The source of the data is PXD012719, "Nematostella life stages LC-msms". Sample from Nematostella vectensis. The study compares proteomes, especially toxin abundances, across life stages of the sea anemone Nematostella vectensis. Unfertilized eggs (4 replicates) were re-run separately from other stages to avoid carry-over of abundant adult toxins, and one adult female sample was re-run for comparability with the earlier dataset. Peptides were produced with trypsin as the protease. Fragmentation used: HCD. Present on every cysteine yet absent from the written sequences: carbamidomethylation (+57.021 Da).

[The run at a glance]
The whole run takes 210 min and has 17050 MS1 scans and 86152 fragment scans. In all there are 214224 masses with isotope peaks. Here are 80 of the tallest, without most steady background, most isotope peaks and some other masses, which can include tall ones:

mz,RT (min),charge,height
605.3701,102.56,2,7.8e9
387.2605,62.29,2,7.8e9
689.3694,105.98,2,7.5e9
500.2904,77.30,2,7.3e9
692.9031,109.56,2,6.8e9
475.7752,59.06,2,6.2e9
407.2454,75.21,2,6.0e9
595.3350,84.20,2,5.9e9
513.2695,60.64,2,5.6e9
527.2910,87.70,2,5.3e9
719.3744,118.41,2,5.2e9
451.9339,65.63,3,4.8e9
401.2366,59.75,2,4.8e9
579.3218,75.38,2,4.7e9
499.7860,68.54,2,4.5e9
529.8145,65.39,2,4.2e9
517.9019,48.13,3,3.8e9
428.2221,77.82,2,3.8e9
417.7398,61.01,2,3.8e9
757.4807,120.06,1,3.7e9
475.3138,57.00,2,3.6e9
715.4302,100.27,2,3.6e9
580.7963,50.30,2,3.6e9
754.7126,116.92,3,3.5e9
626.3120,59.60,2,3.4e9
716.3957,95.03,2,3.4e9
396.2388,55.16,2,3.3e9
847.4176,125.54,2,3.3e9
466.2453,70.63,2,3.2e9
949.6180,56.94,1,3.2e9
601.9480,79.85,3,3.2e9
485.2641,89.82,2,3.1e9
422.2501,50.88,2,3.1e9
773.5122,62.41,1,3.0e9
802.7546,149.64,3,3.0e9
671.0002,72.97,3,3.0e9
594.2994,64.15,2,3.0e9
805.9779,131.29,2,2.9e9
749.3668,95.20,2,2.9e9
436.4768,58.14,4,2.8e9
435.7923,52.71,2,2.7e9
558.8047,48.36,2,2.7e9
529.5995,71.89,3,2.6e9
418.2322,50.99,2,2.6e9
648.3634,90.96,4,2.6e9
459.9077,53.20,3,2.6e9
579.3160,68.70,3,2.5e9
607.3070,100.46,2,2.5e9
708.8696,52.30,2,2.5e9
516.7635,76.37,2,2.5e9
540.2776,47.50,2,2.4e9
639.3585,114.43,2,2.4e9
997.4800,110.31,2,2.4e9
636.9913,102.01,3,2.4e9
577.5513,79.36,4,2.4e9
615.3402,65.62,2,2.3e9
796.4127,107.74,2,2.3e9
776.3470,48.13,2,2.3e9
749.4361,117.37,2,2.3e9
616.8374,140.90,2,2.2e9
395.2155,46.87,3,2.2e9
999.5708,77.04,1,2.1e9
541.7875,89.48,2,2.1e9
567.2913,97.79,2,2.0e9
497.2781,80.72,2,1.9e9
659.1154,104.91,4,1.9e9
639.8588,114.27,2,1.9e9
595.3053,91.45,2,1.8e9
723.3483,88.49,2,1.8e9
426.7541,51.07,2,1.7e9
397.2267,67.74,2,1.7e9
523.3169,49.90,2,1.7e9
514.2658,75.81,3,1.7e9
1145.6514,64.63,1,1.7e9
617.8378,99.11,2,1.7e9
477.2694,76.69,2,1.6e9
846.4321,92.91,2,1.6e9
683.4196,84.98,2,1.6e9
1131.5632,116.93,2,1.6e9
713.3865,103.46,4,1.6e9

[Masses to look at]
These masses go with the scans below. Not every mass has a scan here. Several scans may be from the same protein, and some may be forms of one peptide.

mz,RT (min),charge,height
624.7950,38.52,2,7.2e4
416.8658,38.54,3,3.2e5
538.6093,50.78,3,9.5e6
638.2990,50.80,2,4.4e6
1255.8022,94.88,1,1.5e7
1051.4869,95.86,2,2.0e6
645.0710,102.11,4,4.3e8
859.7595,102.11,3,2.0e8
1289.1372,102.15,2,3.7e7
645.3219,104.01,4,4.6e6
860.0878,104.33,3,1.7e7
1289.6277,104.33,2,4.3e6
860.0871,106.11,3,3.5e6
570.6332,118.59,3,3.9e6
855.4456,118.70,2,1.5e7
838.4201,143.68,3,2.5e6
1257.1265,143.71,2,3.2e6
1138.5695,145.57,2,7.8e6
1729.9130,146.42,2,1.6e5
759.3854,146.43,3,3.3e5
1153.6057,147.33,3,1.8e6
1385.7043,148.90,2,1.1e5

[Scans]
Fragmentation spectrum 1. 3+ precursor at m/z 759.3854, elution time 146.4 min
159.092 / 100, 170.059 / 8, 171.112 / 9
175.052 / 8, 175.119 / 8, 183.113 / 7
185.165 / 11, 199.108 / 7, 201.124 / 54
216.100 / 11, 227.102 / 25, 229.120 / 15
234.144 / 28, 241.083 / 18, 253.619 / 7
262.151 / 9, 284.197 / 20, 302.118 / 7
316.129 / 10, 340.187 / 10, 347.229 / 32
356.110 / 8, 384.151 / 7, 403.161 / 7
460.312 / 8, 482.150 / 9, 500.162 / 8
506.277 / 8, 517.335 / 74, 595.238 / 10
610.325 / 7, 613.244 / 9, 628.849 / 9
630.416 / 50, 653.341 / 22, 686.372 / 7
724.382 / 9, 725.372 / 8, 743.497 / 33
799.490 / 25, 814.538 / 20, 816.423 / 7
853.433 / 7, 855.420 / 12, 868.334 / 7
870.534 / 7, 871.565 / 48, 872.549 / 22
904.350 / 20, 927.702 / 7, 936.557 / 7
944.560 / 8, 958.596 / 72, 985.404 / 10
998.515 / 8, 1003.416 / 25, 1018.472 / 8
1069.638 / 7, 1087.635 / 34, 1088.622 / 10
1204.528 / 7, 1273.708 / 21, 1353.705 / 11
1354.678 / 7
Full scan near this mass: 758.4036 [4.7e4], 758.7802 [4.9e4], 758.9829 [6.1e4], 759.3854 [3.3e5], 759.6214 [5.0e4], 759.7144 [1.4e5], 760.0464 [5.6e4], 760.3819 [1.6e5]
Leading candidate: EEDGSLSGEVWESGAILGLLSK (high, 90%)
Fragment ions: 159.092 is imm(W), 517.335 is y5, 958.596 is y10, 201.124 is int. SL, 630.416 is y6, 871.565 is y9, 1087.635 is y11, 743.497 is y7, 347.229 is y3, 234.144 is y2, 1003.416 is b10, 1273.708 is y12, 284.197 is int. ILG, 904.350 is b9, 814.538 is y8, 241.083 is b2-H2O, 229.120 is int. EV, 216.100 is int. SGA, 316.129 is int. WE, 985.404 is b10-H2O, 171.112 is int. LG, 628.849 is y12-NH3++, 613.244 is b6-H2O, 356.110 is b3-H2O, 500.162 is b5-H2O, 460.312 is y4, 403.161 is int. WES, 183.113 is int. SL-H2O, 1069.638 is y11-H2O

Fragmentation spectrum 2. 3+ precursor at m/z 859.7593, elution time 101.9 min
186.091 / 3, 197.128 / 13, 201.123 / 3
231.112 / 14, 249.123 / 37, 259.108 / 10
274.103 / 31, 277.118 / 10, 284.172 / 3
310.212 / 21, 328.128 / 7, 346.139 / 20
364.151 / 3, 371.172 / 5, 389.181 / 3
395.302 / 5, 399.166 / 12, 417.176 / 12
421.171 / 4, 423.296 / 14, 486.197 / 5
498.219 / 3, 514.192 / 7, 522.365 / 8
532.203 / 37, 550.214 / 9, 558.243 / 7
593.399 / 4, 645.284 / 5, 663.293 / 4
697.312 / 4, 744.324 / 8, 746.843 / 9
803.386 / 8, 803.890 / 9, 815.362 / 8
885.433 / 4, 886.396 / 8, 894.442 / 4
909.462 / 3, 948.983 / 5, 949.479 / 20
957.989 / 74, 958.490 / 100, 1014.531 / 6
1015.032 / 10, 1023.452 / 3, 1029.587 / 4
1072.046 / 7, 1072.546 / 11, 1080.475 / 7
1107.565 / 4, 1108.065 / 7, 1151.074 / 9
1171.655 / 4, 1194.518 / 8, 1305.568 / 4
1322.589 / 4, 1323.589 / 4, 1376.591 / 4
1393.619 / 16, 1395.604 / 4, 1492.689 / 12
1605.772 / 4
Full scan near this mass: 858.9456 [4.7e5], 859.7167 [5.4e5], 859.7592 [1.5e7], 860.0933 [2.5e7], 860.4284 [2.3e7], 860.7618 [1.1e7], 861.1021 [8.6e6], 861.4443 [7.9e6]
Leading candidate: EFSADIPVLIVAQNGHAAWCNHK (very high, 99%)
Fragment ions: 958.490 is y17++ isotope, 957.989 is y17++, 532.203 is b5-H2O, 249.123 is a2, 274.103 is int. SAD, 310.212 is int. IPV, 949.479 is y17-NH3++, 346.139 is b3-H2O, 1393.619 is y12, 423.296 is int. IPVL, 197.128 is int. PV, 1492.689 is y13, 417.176 is b4-H2O, 1072.546 is y19++ isotope, 259.108 is b2-H2O, 277.118 is b2, 1015.032 is y18++ isotope, 1151.074 is y21++, 550.214 is b5, 803.890 is y14++ isotope, 746.843 is y13++, 1194.518 is y10, 803.386 is y14++, 522.365 is int. PVLIV, 886.396 is y7, 815.362 is y6, 744.324 is y5, 1108.065 is y20++ isotope, 558.243 is y4, 1080.475 is y9, 1072.046 is y19++, 1014.531 is y18++, 645.284 is b6-H2O, 1305.568 is y11-NH3, 663.293 is b6, 697.312 is y12++, 1376.591 is y12-NH3, 1323.589 is y11 isotope, 1322.589 is y11, 1605.772 is y14, 421.171 is int. FSAD, 593.399 is int. PVLIVA, 1107.565 is y20++, 364.151 is b3, 909.462 is y16++, 1023.452 is y8, 284.172 is y2

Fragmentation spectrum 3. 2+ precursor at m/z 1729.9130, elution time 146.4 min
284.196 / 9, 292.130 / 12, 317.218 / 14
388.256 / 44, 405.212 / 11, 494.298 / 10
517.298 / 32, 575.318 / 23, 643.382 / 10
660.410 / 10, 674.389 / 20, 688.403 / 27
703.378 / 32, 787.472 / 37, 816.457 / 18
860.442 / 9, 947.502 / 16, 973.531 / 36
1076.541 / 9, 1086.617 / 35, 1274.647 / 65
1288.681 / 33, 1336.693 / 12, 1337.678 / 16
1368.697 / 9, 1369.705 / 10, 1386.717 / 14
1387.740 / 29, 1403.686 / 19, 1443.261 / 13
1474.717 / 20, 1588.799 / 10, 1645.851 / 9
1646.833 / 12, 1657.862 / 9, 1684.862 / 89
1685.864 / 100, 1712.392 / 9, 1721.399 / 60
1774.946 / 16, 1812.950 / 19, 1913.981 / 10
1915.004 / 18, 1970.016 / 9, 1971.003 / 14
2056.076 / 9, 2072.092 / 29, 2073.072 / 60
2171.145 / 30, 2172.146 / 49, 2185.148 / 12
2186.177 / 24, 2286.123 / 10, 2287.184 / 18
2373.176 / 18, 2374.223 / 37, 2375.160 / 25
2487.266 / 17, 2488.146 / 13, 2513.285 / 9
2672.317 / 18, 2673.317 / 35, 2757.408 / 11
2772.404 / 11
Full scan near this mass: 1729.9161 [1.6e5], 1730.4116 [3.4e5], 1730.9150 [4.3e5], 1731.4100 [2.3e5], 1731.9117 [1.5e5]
Leading candidate: LGLYQLVGEISDVGTTKPIAEPTEMLWEAGIK (very high, 99%)
Fragment ions: 1685.864 is y15 isotope, 1684.862 is y15, 1274.647 is y11, 1721.399 is precursor-NH3++, 2172.146 is y20 isotope, 388.256 is y4, 787.472 is b7, 973.531 is b9, 2673.317 is y25 isotope, 1086.617 is b10, 1288.681 is b12, 703.378 is y6, 517.298 is y5, 2171.145 is y20, 2072.092 is y19, 1387.740 is b13, 688.403 is b6, 575.318 is b5, 1474.717 is y13, 1812.950 is y16, 1403.686 is y12, 2373.176 is y22, 2672.317 is y25, 816.457 is y7, 947.502 is y8, 1774.946 is b17, 317.218 is y3, 292.130 is int. YQ, 2185.148 is b21, 1646.833 is b16, 1336.693 is y25++, 405.212 is int. LYQ, 1369.705 is b26-H2O++, 660.410 is a6, 1913.981 is y17, 1076.541 is y9, 284.196 is b3

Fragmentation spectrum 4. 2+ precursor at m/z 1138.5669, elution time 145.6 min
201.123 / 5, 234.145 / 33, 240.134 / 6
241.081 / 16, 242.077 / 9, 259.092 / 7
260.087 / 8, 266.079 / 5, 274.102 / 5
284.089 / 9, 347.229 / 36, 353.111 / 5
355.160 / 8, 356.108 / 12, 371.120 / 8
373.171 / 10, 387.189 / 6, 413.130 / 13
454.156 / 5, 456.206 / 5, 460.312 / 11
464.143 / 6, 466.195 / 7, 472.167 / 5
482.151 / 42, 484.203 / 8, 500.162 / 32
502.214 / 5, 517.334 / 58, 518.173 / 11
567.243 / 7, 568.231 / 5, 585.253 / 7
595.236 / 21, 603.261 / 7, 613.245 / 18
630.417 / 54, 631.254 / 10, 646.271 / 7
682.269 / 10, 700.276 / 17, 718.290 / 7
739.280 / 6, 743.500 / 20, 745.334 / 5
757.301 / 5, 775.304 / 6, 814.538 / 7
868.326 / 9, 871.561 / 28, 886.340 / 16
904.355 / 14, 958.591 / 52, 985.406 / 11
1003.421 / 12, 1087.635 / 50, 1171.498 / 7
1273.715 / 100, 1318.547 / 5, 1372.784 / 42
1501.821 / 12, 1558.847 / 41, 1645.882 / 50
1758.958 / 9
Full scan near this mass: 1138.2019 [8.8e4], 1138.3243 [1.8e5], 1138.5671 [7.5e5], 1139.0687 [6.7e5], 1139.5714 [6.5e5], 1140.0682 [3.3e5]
The same neutral mass as scan 1, in a different charge state. Recurring here: scan 1's y5, y6, y7, y8, y9, y10, y11 and y12.
Leading candidate: EEDGSLSGEVWESGAILGLLSK (very high, 99%)
Fragment ions: 1273.715 is y12, 517.334 is y5, 630.417 is y6, 958.591 is y10, 1087.635 is y11, 1645.882 is y16, 1372.784 is y13, 1558.847 is y15, 347.229 is y3, 234.145 is y2, 500.162 is b5-H2O, 871.561 is y9, 743.500 is y7, 613.245 is b6-H2O, 700.276 is b7-H2O, 241.081 is b2-H2O, 886.340 is b9-H2O, 904.355 is b9, 413.130 is b4-H2O, 1003.421 is b10, 356.108 is b3-H2O, 1501.821 is y14, 985.406 is b10-H2O, 460.312 is y4, 518.173 is b5, 631.254 is b6, 373.171 is int. DGSL, 1758.958 is y17, 242.077 is int. DGS-H2O, 260.087 is int. DGS, 814.538 is y8, 603.261 is a6, 718.290 is b7, 259.092 is b2, 1171.498 is b11-H2O, 387.189 is int. LSGE, 775.304 is b8, 274.102 is int. SGE, 201.123 is int. SL, 757.301 is b8-H2O, 1318.547 is b12

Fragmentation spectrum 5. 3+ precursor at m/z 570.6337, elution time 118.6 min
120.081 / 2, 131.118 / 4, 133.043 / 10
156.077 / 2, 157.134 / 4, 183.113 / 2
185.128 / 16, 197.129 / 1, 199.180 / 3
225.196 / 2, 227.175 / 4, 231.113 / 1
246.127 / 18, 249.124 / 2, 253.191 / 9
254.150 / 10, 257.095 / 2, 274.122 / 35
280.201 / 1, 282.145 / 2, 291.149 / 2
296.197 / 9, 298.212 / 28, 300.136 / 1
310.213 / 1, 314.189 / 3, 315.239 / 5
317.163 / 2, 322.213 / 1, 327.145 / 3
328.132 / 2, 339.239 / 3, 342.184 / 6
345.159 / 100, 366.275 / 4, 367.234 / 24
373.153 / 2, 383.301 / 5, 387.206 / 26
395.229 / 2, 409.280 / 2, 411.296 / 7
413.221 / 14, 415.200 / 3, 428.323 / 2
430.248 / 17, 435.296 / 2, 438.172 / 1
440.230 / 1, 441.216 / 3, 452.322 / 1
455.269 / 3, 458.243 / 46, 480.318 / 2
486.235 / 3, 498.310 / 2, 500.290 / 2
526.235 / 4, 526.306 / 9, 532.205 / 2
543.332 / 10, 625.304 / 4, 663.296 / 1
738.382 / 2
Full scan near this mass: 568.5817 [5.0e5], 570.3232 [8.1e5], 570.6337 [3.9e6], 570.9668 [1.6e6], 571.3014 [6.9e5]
Against scan 2, this peptide measures about 867.38 Da lighter. Shared peaks include that scan's b6. Shifted by that mass: that scan's y8 to 156.077 (y1 here), y10 to 327.145 (y3 here), y12 to 526.235 (y5 here), y13 to 625.304 (y6 here), y14 to 738.382 (y7 here).
Leading candidate: EFSADIPVLIVAQNGH (moderate, 65%)
Fragment ions: 625.304 is y6, 526.235 is y5, 327.145 is y3, 532.205 is b5-H2O, 738.382 is y7, 120.081 is imm(F), 156.077 is y1, 249.124 is a2, 438.172 is y4-NH3, 663.296 is b6

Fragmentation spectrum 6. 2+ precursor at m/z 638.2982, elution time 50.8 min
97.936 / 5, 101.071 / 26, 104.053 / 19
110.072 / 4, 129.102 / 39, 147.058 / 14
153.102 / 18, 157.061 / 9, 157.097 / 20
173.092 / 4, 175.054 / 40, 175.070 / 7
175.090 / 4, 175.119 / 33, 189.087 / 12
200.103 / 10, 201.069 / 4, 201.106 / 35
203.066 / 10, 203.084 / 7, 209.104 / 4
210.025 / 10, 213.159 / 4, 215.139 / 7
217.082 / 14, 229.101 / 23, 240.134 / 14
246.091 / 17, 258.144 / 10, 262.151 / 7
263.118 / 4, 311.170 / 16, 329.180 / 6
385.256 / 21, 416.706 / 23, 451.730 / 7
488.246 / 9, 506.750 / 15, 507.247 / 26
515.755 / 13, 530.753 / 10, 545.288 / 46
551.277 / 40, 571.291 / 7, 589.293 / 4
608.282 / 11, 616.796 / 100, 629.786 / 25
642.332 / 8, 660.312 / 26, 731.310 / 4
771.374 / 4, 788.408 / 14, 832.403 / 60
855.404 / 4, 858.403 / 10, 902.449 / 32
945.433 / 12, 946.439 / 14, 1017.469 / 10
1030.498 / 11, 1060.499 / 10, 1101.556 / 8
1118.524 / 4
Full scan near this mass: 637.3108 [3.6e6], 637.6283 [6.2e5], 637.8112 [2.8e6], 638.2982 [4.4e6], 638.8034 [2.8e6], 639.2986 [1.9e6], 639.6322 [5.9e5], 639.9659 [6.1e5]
Leading candidate: [Carbamyl]-MAQNKDCPIR (high, 90%)
Fragment ions: 545.288 is y4, 551.277 is y9++, 175.054 is b1, 175.119 is y1, 902.449 is y7, 660.312 is y5, 507.247 is y8-NH3++, 101.071 is imm(Q), 629.786 is precursor-NH3++, 385.256 is y3, 104.053 is imm(M), 246.091 is b2, 506.750 is y8-H2O++, 147.058 is a1, 788.408 is y6, 515.755 is y8++, 1030.498 is y8, 1101.556 is y9, 451.730 is y7++, 731.310 is b6, 771.374 is y6-NH3

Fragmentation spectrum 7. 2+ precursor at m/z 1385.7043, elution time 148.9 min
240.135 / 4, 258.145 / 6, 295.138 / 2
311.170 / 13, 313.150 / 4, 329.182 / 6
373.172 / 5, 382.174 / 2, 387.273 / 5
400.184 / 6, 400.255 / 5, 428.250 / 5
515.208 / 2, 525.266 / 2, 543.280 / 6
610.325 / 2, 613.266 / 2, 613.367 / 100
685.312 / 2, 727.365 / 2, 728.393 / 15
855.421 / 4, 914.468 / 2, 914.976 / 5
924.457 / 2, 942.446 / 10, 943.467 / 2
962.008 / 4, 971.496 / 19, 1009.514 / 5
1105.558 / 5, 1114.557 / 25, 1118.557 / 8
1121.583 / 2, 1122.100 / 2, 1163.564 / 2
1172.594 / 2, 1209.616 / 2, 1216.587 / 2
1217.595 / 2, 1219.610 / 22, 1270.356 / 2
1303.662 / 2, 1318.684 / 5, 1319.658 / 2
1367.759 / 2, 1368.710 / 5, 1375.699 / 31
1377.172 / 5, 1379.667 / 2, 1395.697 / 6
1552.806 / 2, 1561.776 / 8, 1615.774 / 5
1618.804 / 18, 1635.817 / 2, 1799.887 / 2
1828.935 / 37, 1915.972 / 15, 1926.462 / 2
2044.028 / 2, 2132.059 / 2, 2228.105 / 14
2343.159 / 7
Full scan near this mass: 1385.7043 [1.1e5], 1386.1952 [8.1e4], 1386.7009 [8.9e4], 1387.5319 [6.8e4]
Leading candidate: GISAVDPSQSPLGWGVTFGWDPELVR (high, 90%)
Fragment ions: 613.367 is y5, 1828.935 is y16, 1375.699 is y12, 1114.557 is y20++, 1219.610 is y10, 971.496 is y8, 1618.804 is y14, 1915.972 is y17, 728.393 is y6, 2228.105 is y20, 311.170 is b4-H2O, 942.446 is b10, 1118.557 is y9, 1561.776 is y13, 2343.159 is y21, 258.145 is b3, 329.182 is b4, 400.184 is int. PSQS, 1395.697 is b14, 543.280 is b6, 373.172 is int. SAVD, 1318.684 is y11, 914.976 is y16++, 428.250 is b5, 400.255 is a5, 1377.172 is precursor-NH3++, 387.273 is y3, 1105.558 is y20-H2O++, 240.135 is b3-H2O, 855.421 is b9, 313.150 is int. PSQ, 924.457 is b10-H2O, 1799.887 is b18, 2044.028 is y18, 525.266 is b6-H2O, 295.138 is int. PSQ-H2O, 914.468 is y7, 1209.616 is b13, 1635.817 is b17-NH3, 1163.564 is y21-NH3++, 727.365 is b8

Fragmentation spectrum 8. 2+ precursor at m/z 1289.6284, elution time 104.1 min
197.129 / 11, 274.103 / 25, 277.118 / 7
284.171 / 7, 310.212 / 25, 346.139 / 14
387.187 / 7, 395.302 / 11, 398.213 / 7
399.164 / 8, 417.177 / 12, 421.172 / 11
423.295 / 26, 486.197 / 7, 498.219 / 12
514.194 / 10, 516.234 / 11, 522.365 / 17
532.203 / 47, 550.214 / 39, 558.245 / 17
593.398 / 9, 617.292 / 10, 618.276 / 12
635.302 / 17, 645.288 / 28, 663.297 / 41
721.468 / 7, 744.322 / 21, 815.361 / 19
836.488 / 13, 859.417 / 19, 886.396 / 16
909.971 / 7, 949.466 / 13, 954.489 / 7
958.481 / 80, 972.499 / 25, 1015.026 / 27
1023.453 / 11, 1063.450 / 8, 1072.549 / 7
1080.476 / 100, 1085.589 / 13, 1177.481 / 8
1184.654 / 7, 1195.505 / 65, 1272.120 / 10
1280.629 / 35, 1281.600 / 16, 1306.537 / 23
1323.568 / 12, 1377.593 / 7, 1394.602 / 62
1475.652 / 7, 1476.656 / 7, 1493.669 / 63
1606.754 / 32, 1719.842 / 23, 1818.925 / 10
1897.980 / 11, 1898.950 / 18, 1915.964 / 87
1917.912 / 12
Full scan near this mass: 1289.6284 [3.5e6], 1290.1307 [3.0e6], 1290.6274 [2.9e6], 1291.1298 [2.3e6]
Compared with scan 2, this peptide measures about 0.99 Da heavier. The peaks in common include that scan's b6, y2, y4, y5, y6, y7, y8 and y9. Shifted by that mass: that scan's y10 to 1195.505, y11 to 1323.568, y12 to 1394.602, y13 to 1493.669, y14 to 1606.754.
Leading candidate: EFSADIPVLIVAQN[Deamidated]GHAAWCNHK (very high, 99%)
Fragment ions: 1080.476 is y9, 1915.964 is y17, 958.481 is y17++, 1195.505 is y10, 1493.669 is y13, 1394.602 is y12, 532.203 is b5-H2O, 663.297 is b6, 550.214 is b5, 1280.629 is precursor-H2O++, 1606.754 is y14, 645.288 is b6-H2O, 1015.026 is y18++, 423.295 is int. IPVL, 274.103 is int. SAD, 972.499 is b9, 310.212 is int. IPV, 1719.842 is y15, 1306.537 is y11-NH3, 744.322 is y5, 815.361 is y6, 859.417 is b8, 1898.950 is y17-NH3, 522.365 is int. PVLIV, 558.245 is y4, 635.302 is a6, 886.396 is y7, 346.139 is b3-H2O, 1085.589 is b10, 417.177 is b4-H2O, 1323.568 is y11, 1023.453 is y8, 197.129 is int. PV, 421.172 is int. FSAD, 593.398 is int. PVLIVA, 1063.450 is y9-NH3, 1184.654 is b11, 1476.656 is y13-NH3, 954.489 is b9-H2O, 387.187 is int. SADI, 1072.549 is y19++, 277.118 is b2, 284.171 is y2, 398.213 is y3

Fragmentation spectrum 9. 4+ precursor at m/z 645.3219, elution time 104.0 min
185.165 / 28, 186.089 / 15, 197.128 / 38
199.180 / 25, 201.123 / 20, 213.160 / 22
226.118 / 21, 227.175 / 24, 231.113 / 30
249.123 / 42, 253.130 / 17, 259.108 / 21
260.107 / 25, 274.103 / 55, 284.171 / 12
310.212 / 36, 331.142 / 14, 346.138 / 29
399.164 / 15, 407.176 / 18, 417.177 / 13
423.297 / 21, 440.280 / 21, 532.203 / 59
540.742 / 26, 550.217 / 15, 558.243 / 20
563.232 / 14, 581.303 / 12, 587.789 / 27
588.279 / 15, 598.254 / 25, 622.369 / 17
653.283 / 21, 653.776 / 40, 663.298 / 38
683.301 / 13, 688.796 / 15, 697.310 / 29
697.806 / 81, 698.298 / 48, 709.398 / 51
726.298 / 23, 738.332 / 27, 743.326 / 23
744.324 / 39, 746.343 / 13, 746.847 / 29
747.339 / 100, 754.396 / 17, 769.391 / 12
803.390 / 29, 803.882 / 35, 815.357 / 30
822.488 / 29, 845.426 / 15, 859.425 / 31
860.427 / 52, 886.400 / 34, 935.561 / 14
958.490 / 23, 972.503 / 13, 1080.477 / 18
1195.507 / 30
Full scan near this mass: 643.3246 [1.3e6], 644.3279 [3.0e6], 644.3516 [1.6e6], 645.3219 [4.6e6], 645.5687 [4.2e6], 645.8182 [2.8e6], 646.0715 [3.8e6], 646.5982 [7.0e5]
Same neutral mass as scan 8, in a different charge state and at about the same time. Shared peaks include that scan's y2, y4, y5, y6, y7, y9, y10 and y17++.
Leading candidate: EFSADIPVLIVAQN[Deamidated]GHAAWCNHK (high, 90%)
Fragment ions: 747.339 is y13++, 697.806 is y12++, 532.203 is b5-H2O, 274.103 is int. SAD, 860.427 is y15++, 249.123 is a2, 653.776 is y11-NH3++, 744.324 is y5, 197.128 is int. PV, 663.298 is b6, 310.212 is int. IPV, 803.882 is y14++, 886.400 is y7, 859.425 is b8, 815.357 is y6, 1195.507 is y10, 346.138 is b3-H2O, 185.165 is int. VL-CO, 540.742 is y9++, 199.180 is int. LI-CO, 598.254 is y10++, 227.175 is int. LI, 958.490 is y17++, 213.160 is int. VL, 259.108 is b2-H2O, 423.297 is int. IPVL, 558.243 is y4, 1080.477 is y9, 550.217 is b5, 417.177 is b4-H2O, 972.503 is b9, 284.171 is y2

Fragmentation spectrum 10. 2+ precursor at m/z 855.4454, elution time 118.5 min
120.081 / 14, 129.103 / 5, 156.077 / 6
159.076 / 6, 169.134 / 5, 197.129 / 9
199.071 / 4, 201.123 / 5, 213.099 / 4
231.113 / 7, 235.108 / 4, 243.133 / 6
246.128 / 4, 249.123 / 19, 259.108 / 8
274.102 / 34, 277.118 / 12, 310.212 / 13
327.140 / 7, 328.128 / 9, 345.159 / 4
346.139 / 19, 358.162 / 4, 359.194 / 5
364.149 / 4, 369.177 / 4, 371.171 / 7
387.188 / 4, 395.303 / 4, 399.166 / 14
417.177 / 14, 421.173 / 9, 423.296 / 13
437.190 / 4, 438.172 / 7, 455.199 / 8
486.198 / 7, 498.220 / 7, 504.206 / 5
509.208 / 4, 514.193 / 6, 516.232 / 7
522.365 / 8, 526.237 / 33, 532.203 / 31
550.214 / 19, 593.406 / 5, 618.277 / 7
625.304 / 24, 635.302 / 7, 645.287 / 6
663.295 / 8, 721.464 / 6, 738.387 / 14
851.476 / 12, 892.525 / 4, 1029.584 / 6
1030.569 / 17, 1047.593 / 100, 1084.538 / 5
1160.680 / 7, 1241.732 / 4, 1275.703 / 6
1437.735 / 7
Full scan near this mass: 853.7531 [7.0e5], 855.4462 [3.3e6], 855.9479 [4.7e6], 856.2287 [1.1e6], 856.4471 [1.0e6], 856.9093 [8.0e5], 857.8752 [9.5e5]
Compared with scan 2, the neutral mass is about 867.38 Da lighter. Shared peaks include that scan's b2, b3, b5 and b6. Moved by the same mass: scan 2's y8 to 156.077 (y1 here), y9 to 213.099 (y2 here), y10 to 327.140 (y3 here), y11 to 455.199 (y4 here), y12 to 526.237 (y5 here).
Leading candidate: EFSADIPVLIVAQNGH (very high, 99%)
Fragment ions: 1047.593 is y10, 274.102 is int. SAD, 526.237 is y5, 532.203 is b5-H2O, 625.304 is y6, 249.123 is a2, 346.139 is b3-H2O, 550.214 is b5, 1030.569 is y10-NH3, 120.081 is imm(F), 738.387 is y7, 417.177 is b4-H2O, 423.296 is int. IPVL, 310.212 is int. IPV, 277.118 is b2, 851.476 is y8, 421.173 is int. FSAD, 197.129 is int. PV, 259.108 is b2-H2O, 663.295 is b6, 455.199 is y4, 522.365 is int. PVLIV, 327.140 is y3, 438.172 is y4-NH3, 1160.680 is y11, 635.302 is a6, 645.287 is b6-H2O, 159.076 is int. SA, 156.077 is y1, 1275.703 is y12, 169.134 is int. PV-CO, 387.188 is int. SADI, 213.099 is y2, 235.108 is int. FS, 364.149 is b3, 437.190 is y4-H2O, 509.208 is y5-NH3

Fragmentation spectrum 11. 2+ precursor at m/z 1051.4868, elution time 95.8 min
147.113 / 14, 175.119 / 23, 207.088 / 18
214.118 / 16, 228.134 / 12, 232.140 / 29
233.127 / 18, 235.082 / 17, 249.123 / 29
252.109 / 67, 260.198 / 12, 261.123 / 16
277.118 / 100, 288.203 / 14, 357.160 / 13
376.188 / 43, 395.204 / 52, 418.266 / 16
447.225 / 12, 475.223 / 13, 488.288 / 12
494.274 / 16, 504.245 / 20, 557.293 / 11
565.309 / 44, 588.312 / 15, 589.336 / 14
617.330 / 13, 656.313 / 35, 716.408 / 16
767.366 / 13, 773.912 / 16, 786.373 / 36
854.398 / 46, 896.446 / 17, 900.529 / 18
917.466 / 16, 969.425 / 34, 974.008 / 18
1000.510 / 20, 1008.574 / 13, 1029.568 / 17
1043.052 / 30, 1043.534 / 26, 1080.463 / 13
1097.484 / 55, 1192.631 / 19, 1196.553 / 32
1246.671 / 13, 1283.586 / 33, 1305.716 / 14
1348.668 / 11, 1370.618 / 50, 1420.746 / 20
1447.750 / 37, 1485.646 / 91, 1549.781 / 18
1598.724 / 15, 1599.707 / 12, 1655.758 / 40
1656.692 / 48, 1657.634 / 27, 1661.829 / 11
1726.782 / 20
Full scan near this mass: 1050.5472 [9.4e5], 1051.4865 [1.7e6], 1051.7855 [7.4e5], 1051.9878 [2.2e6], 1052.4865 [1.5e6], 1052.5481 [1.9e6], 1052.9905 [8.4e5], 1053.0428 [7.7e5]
Leading candidate: FEVAGIDSSVQDSSDAVYGR (very high, 99%)
Fragment ions: 277.118 is b2, 1485.646 is y14, 1097.484 is y10, 395.204 is y3, 1370.618 is y13, 854.398 is y8, 565.309 is y5, 376.188 is b3, 1655.758 is y16, 969.425 is y9, 1283.586 is y12, 1196.553 is y11, 249.123 is a2, 232.140 is y2, 175.119 is y1, 1726.782 is y17, 504.245 is b5, 494.274 is y4, 1598.724 is y15, 589.336 is a6, 1080.463 is y10-NH3, 617.330 is b6, 767.366 is y7, 447.225 is b4, 228.134 is int. VQ

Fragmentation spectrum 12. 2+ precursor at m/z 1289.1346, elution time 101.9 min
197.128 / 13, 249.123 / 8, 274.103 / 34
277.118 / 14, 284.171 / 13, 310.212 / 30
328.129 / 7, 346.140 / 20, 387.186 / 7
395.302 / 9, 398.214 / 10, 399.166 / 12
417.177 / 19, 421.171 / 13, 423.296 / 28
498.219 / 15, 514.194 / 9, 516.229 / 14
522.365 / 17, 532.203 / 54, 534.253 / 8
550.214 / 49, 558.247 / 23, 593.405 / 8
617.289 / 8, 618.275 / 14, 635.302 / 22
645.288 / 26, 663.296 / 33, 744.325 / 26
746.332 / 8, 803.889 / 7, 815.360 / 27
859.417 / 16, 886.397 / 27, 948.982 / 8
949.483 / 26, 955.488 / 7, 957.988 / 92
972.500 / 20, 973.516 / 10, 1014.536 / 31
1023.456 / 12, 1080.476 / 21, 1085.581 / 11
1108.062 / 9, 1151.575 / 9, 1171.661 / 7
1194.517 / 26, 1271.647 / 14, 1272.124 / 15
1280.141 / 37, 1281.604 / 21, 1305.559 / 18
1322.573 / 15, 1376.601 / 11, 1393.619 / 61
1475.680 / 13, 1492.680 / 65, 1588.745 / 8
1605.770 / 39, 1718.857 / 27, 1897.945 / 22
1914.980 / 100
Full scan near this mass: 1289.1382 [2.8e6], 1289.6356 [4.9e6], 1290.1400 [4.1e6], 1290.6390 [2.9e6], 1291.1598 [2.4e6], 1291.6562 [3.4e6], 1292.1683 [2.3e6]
The same neutral mass as scan 2, in a different charge state and at about the same time. Shared peaks include scan 2's y9, y10, y11, y12, y13, y14, y17++ and y18++.
Leading candidate: EFSADIPVLIVAQNGHAAWCNHK (very high, 99%)
Fragment ions: 1914.980 is y17, 957.988 is y17++, 1492.680 is y13, 1393.619 is y12, 532.203 is b5-H2O, 550.214 is b5, 1605.770 is y14, 1280.141 is precursor-H2O++, 274.103 is int. SAD, 663.296 is b6, 1014.536 is y18++, 310.212 is int. IPV, 423.296 is int. IPVL, 1718.857 is y15, 886.397 is y7, 815.360 is y6, 949.483 is y17-NH3++, 744.325 is y5, 645.288 is b6-H2O, 1194.517 is y10, 558.247 is y4, 1897.945 is y17-NH3, 635.302 is a6, 1080.476 is y9, 972.500 is b9, 346.140 is b3-H2O, 417.177 is b4-H2O, 1305.559 is y11-NH3, 522.365 is int. PVLIV, 859.417 is b8, 1322.573 is y11, 277.118 is b2, 197.128 is int. PV, 421.171 is int. FSAD, 284.171 is y2, 1023.456 is y8, 1085.581 is b10, 1376.601 is y12-NH3, 398.214 is y3, 1588.745 is y14-NH3, 249.123 is a2, 593.405 is int. PVLIVA, 387.186 is int. SADI

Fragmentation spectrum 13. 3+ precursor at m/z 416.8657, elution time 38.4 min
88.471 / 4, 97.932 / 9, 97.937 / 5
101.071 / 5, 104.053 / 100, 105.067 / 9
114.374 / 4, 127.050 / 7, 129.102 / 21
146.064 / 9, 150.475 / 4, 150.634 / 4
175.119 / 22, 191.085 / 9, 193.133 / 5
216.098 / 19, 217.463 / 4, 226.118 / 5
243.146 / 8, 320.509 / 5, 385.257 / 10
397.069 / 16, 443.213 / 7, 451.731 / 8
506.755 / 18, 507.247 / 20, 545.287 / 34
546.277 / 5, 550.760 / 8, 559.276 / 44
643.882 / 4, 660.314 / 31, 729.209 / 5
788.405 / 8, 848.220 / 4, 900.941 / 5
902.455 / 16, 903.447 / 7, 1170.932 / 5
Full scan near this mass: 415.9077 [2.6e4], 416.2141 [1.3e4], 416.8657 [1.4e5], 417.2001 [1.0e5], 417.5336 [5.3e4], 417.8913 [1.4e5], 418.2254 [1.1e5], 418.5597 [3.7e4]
Against scan 6, this peptide measures about 27.01 Da lighter. The peaks in common include that scan's y1, y3, y4, y5, y6, y7 and y7++.
Leading candidate: M[Oxidation]AQNKDCPIR (very high, 99%)
Fragment ions: 104.053 is imm(M), 545.287 is y4, 660.314 is y5, 175.119 is y1, 507.247 is y8-NH3++, 506.755 is y8-H2O++, 902.455 is y7, 385.257 is y3, 191.085 is a2, 451.731 is y7++, 788.405 is y6, 243.146 is int. NK, 443.213 is y7-NH3++, 193.133 is y3++, 101.071 is imm(Q)

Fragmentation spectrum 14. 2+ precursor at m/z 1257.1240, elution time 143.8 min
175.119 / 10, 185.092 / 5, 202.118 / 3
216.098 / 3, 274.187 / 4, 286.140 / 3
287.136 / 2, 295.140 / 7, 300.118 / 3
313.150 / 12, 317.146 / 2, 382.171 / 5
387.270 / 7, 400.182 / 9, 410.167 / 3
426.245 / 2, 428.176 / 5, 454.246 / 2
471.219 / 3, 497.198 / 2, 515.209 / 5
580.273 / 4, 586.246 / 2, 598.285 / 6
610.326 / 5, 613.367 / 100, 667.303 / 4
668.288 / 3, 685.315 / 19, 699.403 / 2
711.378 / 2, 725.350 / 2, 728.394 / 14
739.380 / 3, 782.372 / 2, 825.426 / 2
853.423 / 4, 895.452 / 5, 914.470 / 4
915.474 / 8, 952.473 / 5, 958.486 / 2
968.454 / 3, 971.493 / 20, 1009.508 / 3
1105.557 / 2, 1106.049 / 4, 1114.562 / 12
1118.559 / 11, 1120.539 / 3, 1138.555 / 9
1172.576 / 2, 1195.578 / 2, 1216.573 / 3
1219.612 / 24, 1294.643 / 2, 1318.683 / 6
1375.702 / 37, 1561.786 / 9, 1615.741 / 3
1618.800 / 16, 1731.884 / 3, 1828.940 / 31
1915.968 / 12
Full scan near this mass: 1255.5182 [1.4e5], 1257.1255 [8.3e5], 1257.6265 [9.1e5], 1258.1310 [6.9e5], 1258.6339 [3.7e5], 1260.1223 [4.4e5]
Against scan 7, the neutral mass is about 257.16 Da lighter. Shared peaks include scan 7's y10, y11, y12, y13, y14, y16, y17 and y20++. Moved by the same mass: that scan's b13 to 952.473 (b10 here), b14 to 1138.555 (b11 here).
Leading candidate: AVDPSQSPLGWGVTFGWDPELVR (very high, 99%)
Fragment ions: 613.367 is y5, 1375.702 is y12, 1828.940 is y16, 1219.612 is y10, 971.493 is y8, 685.315 is b7, 1618.800 is y14, 728.394 is y6, 1915.968 is y17, 1114.562 is y20++, 313.150 is int. PSQ, 1118.559 is y9, 175.119 is y1, 1561.786 is y13, 400.182 is int. PSQS, 1138.555 is b11, 295.140 is int. PSQ-H2O, 387.270 is y3, 1318.683 is y11, 598.285 is b6, 185.092 is int. PS, 428.176 is int. DPSQ, 895.452 is b9, 952.473 is b10, 667.303 is b7-H2O, 914.470 is y7, 274.187 is y2, 1106.049 is y20-NH3++, 580.273 is b6-H2O, 1120.539 is b11-H2O, 668.288 is b7-NH3, 300.118 is int. DPS, 286.140 is b3, 216.098 is int. SQ, 1731.884 is y15, 1294.643 is b13, 782.372 is b8, 1105.557 is y20-H2O++, 958.486 is y17++, 454.246 is int. PLGW, 1195.578 is b12

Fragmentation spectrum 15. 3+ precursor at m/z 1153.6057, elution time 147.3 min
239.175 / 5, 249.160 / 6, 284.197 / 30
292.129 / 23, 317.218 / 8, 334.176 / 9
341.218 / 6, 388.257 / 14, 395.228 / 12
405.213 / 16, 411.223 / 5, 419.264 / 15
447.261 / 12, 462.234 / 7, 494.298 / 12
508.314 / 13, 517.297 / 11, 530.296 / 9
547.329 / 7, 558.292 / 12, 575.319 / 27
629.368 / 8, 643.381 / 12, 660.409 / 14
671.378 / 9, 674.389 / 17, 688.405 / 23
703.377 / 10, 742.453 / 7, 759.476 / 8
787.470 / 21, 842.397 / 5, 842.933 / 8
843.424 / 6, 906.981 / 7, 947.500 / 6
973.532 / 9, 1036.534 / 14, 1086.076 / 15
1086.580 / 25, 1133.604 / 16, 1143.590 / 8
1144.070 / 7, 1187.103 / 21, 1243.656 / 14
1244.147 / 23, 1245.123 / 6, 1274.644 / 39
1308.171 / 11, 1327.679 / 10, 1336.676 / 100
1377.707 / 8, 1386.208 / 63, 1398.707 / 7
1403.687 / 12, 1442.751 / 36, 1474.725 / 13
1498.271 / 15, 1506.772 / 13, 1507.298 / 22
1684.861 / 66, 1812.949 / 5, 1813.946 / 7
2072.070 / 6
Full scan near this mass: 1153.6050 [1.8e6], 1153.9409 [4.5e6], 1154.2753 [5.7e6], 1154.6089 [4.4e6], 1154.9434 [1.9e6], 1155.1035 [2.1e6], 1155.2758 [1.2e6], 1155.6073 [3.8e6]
Same neutral mass as scan 3, at another charge. Recurring here: scan 3's y8, y11, y12, y13, y15, y16, y19 and y25++.
Leading candidate: LGLYQLVGEISDVGTTKPIAEPTEMLWEAGIK (very high, 99%)
Fragment ions: 1336.676 is y25++, 1684.861 is y15, 1386.208 is y26++, 1274.644 is y11, 1442.751 is y27++, 284.197 is b3, 575.319 is b5, 1086.580 is y20++ isotope, 292.129 is int. YQ, 688.405 is b6, 1244.147 is y23++ isotope, 1187.103 is y22++, 787.470 is b7, 405.213 is int. LYQ, 1086.076 is y20++, 419.264 is a4, 1498.271 is y28-NH3++, 388.257 is y4, 660.409 is a6, 1036.534 is y19++, 1243.656 is y23++, 1474.725 is y13, 1506.772 is y28++, 558.292 is b5-NH3, 447.261 is b4, 1403.687 is y12, 517.297 is y5, 1308.171 is y24++, 703.377 is y6, 1327.679 is y25-H2O++, 973.532 is b9, 671.378 is b6-NH3, 334.176 is int. GLY, 1377.707 is y26-NH3++, 1143.590 is y21++, 759.476 is a7, 317.218 is y3, 842.933 is y15++, 462.234 is int. GLYQ, 906.981 is y16++, 1813.946 is y16 isotope, 2072.070 is y19, 947.500 is y8, 341.218 is int. QLV, 411.223 is int. PIAE, 1812.949 is y16

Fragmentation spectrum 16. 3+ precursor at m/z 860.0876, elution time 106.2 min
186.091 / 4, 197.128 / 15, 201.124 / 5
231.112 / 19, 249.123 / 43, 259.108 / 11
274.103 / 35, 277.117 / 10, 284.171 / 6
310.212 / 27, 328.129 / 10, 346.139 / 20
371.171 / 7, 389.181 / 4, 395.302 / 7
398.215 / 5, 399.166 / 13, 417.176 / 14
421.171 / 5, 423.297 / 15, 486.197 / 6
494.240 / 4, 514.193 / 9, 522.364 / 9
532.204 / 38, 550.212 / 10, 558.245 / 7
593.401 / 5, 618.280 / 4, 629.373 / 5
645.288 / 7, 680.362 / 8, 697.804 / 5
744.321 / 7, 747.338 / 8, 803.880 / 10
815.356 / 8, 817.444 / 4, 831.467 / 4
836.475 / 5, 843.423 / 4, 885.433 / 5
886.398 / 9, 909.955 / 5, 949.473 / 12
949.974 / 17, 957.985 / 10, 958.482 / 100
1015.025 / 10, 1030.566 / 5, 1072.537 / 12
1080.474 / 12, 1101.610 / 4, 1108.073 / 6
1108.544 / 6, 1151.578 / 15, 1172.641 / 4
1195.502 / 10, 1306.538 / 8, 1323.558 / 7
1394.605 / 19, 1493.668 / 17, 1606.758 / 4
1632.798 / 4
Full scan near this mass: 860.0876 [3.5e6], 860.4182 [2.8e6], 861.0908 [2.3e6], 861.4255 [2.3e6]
The same neutral mass as scan 8, at another charge, but 2 min later. Shared peaks include scan 8's y10, y11, y12, y13, y14, y17++, y18++ and y19++.
Leading candidate: EFSADIPVLIVAQN[Deamidated]GHAAWCNHK (very high, 99%)
Fragment ions: 958.482 is y17++, 249.123 is a2, 532.204 is b5-H2O, 274.103 is int. SAD, 310.212 is int. IPV, 346.139 is b3-H2O, 1394.605 is y12, 1493.668 is y13, 949.974 is y17-NH3++, 423.297 is int. IPVL, 1151.578 is y21++, 197.128 is int. PV, 417.176 is b4-H2O, 1080.474 is y9, 1072.537 is y19++, 259.108 is b2-H2O, 1015.025 is y18++, 803.880 is y14++, 1195.502 is y10, 277.117 is b2, 550.212 is b5, 522.364 is int. PVLIV, 886.398 is y7, 815.356 is y6, 747.338 is y13++, 1306.538 is y11-NH3, 744.321 is y5, 1323.558 is y11, 558.245 is y4, 645.288 is b6-H2O, 284.171 is y2, 593.401 is int. PVLIVA, 697.804 is y12++, 398.215 is y3, 909.955 is y16++, 421.171 is int. FSAD, 1606.758 is y14

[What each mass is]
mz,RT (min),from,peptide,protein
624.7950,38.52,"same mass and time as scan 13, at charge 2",M[Oxidation]AQNKDCPIR,Amidohydrolase 3 domain-containing protein (A7RVE1)
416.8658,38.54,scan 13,M[Oxidation]AQNKDCPIR,Amidohydrolase 3 domain-containing protein (A7RVE1)
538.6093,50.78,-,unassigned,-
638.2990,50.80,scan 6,[Carbamyl]-MAQNKDCPIR,Amidohydrolase 3 domain-containing protein (A7RVE1)
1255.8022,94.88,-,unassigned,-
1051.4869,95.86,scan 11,FEVAGIDSSVQDSSDAVYGR,Amidohydrolase 3 domain-containing protein (A7RVE1)
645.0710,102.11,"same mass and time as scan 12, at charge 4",EFSADIPVLIVAQNGHAAWCNHK,Amidohydrolase 3 domain-containing protein (A7RVE1)
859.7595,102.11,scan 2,EFSADIPVLIVAQNGHAAWCNHK,Amidohydrolase 3 domain-containing protein (A7RVE1)
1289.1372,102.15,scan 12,EFSADIPVLIVAQNGHAAWCNHK,Amidohydrolase 3 domain-containing protein (A7RVE1)
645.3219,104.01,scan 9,EFSADIPVLIVAQN[Deamidated]GHAAWCNHK,Amidohydrolase 3 domain-containing protein (A7RVE1)
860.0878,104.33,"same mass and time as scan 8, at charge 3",EFSADIPVLIVAQN[Deamidated]GHAAWCNHK,Amidohydrolase 3 domain-containing protein (A7RVE1)
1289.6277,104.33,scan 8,EFSADIPVLIVAQN[Deamidated]GHAAWCNHK,Amidohydrolase 3 domain-containing protein (A7RVE1)
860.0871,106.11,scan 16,EFSADIPVLIVAQN[Deamidated]GHAAWCNHK,Amidohydrolase 3 domain-containing protein (A7RVE1)
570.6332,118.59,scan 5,EFSADIPVLIVAQNGH (uncertain),"Amidohydrolase 3 domain-containing protein (A7RVE1), if the peptide is right"
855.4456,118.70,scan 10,EFSADIPVLIVAQNGH,Amidohydrolase 3 domain-containing protein (A7RVE1)
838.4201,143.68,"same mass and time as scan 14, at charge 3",AVDPSQSPLGWGVTFGWDPELVR,Amidohydrolase 3 domain-containing protein (A7RVE1)
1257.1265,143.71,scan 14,AVDPSQSPLGWGVTFGWDPELVR,Amidohydrolase 3 domain-containing protein (A7RVE1)
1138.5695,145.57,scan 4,EEDGSLSGEVWESGAILGLLSK,Amidohydrolase 3 domain-containing protein (A7RVE1)
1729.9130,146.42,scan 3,LGLYQLVGEISDVGTTKPIAEPTEMLWEAGIK,Amidohydrolase 3 domain-containing protein (A7RVE1)
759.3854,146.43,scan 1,EEDGSLSGEVWESGAILGLLSK,Amidohydrolase 3 domain-containing protein (A7RVE1)
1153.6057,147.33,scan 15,LGLYQLVGEISDVGTTKPIAEPTEMLWEAGIK,Amidohydrolase 3 domain-containing protein (A7RVE1)
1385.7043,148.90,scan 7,GISAVDPSQSPLGWGVTFGWDPELVR,Amidohydrolase 3 domain-containing protein (A7RVE1)

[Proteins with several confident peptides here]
- Scans 1, 2, 3, 4, 6, 7, 8, 9, 10, 11, 12, 13, 14, 15 and 16: 8 peptides of Amidohydrolase 3 domain-containing protein (NEMVEDRAFT_v1g202708, A7RVE1). These scans cover residues 104-129, 142-164, 166-207 and 253-294 of its 572 residues. Scan 5 may belong here too.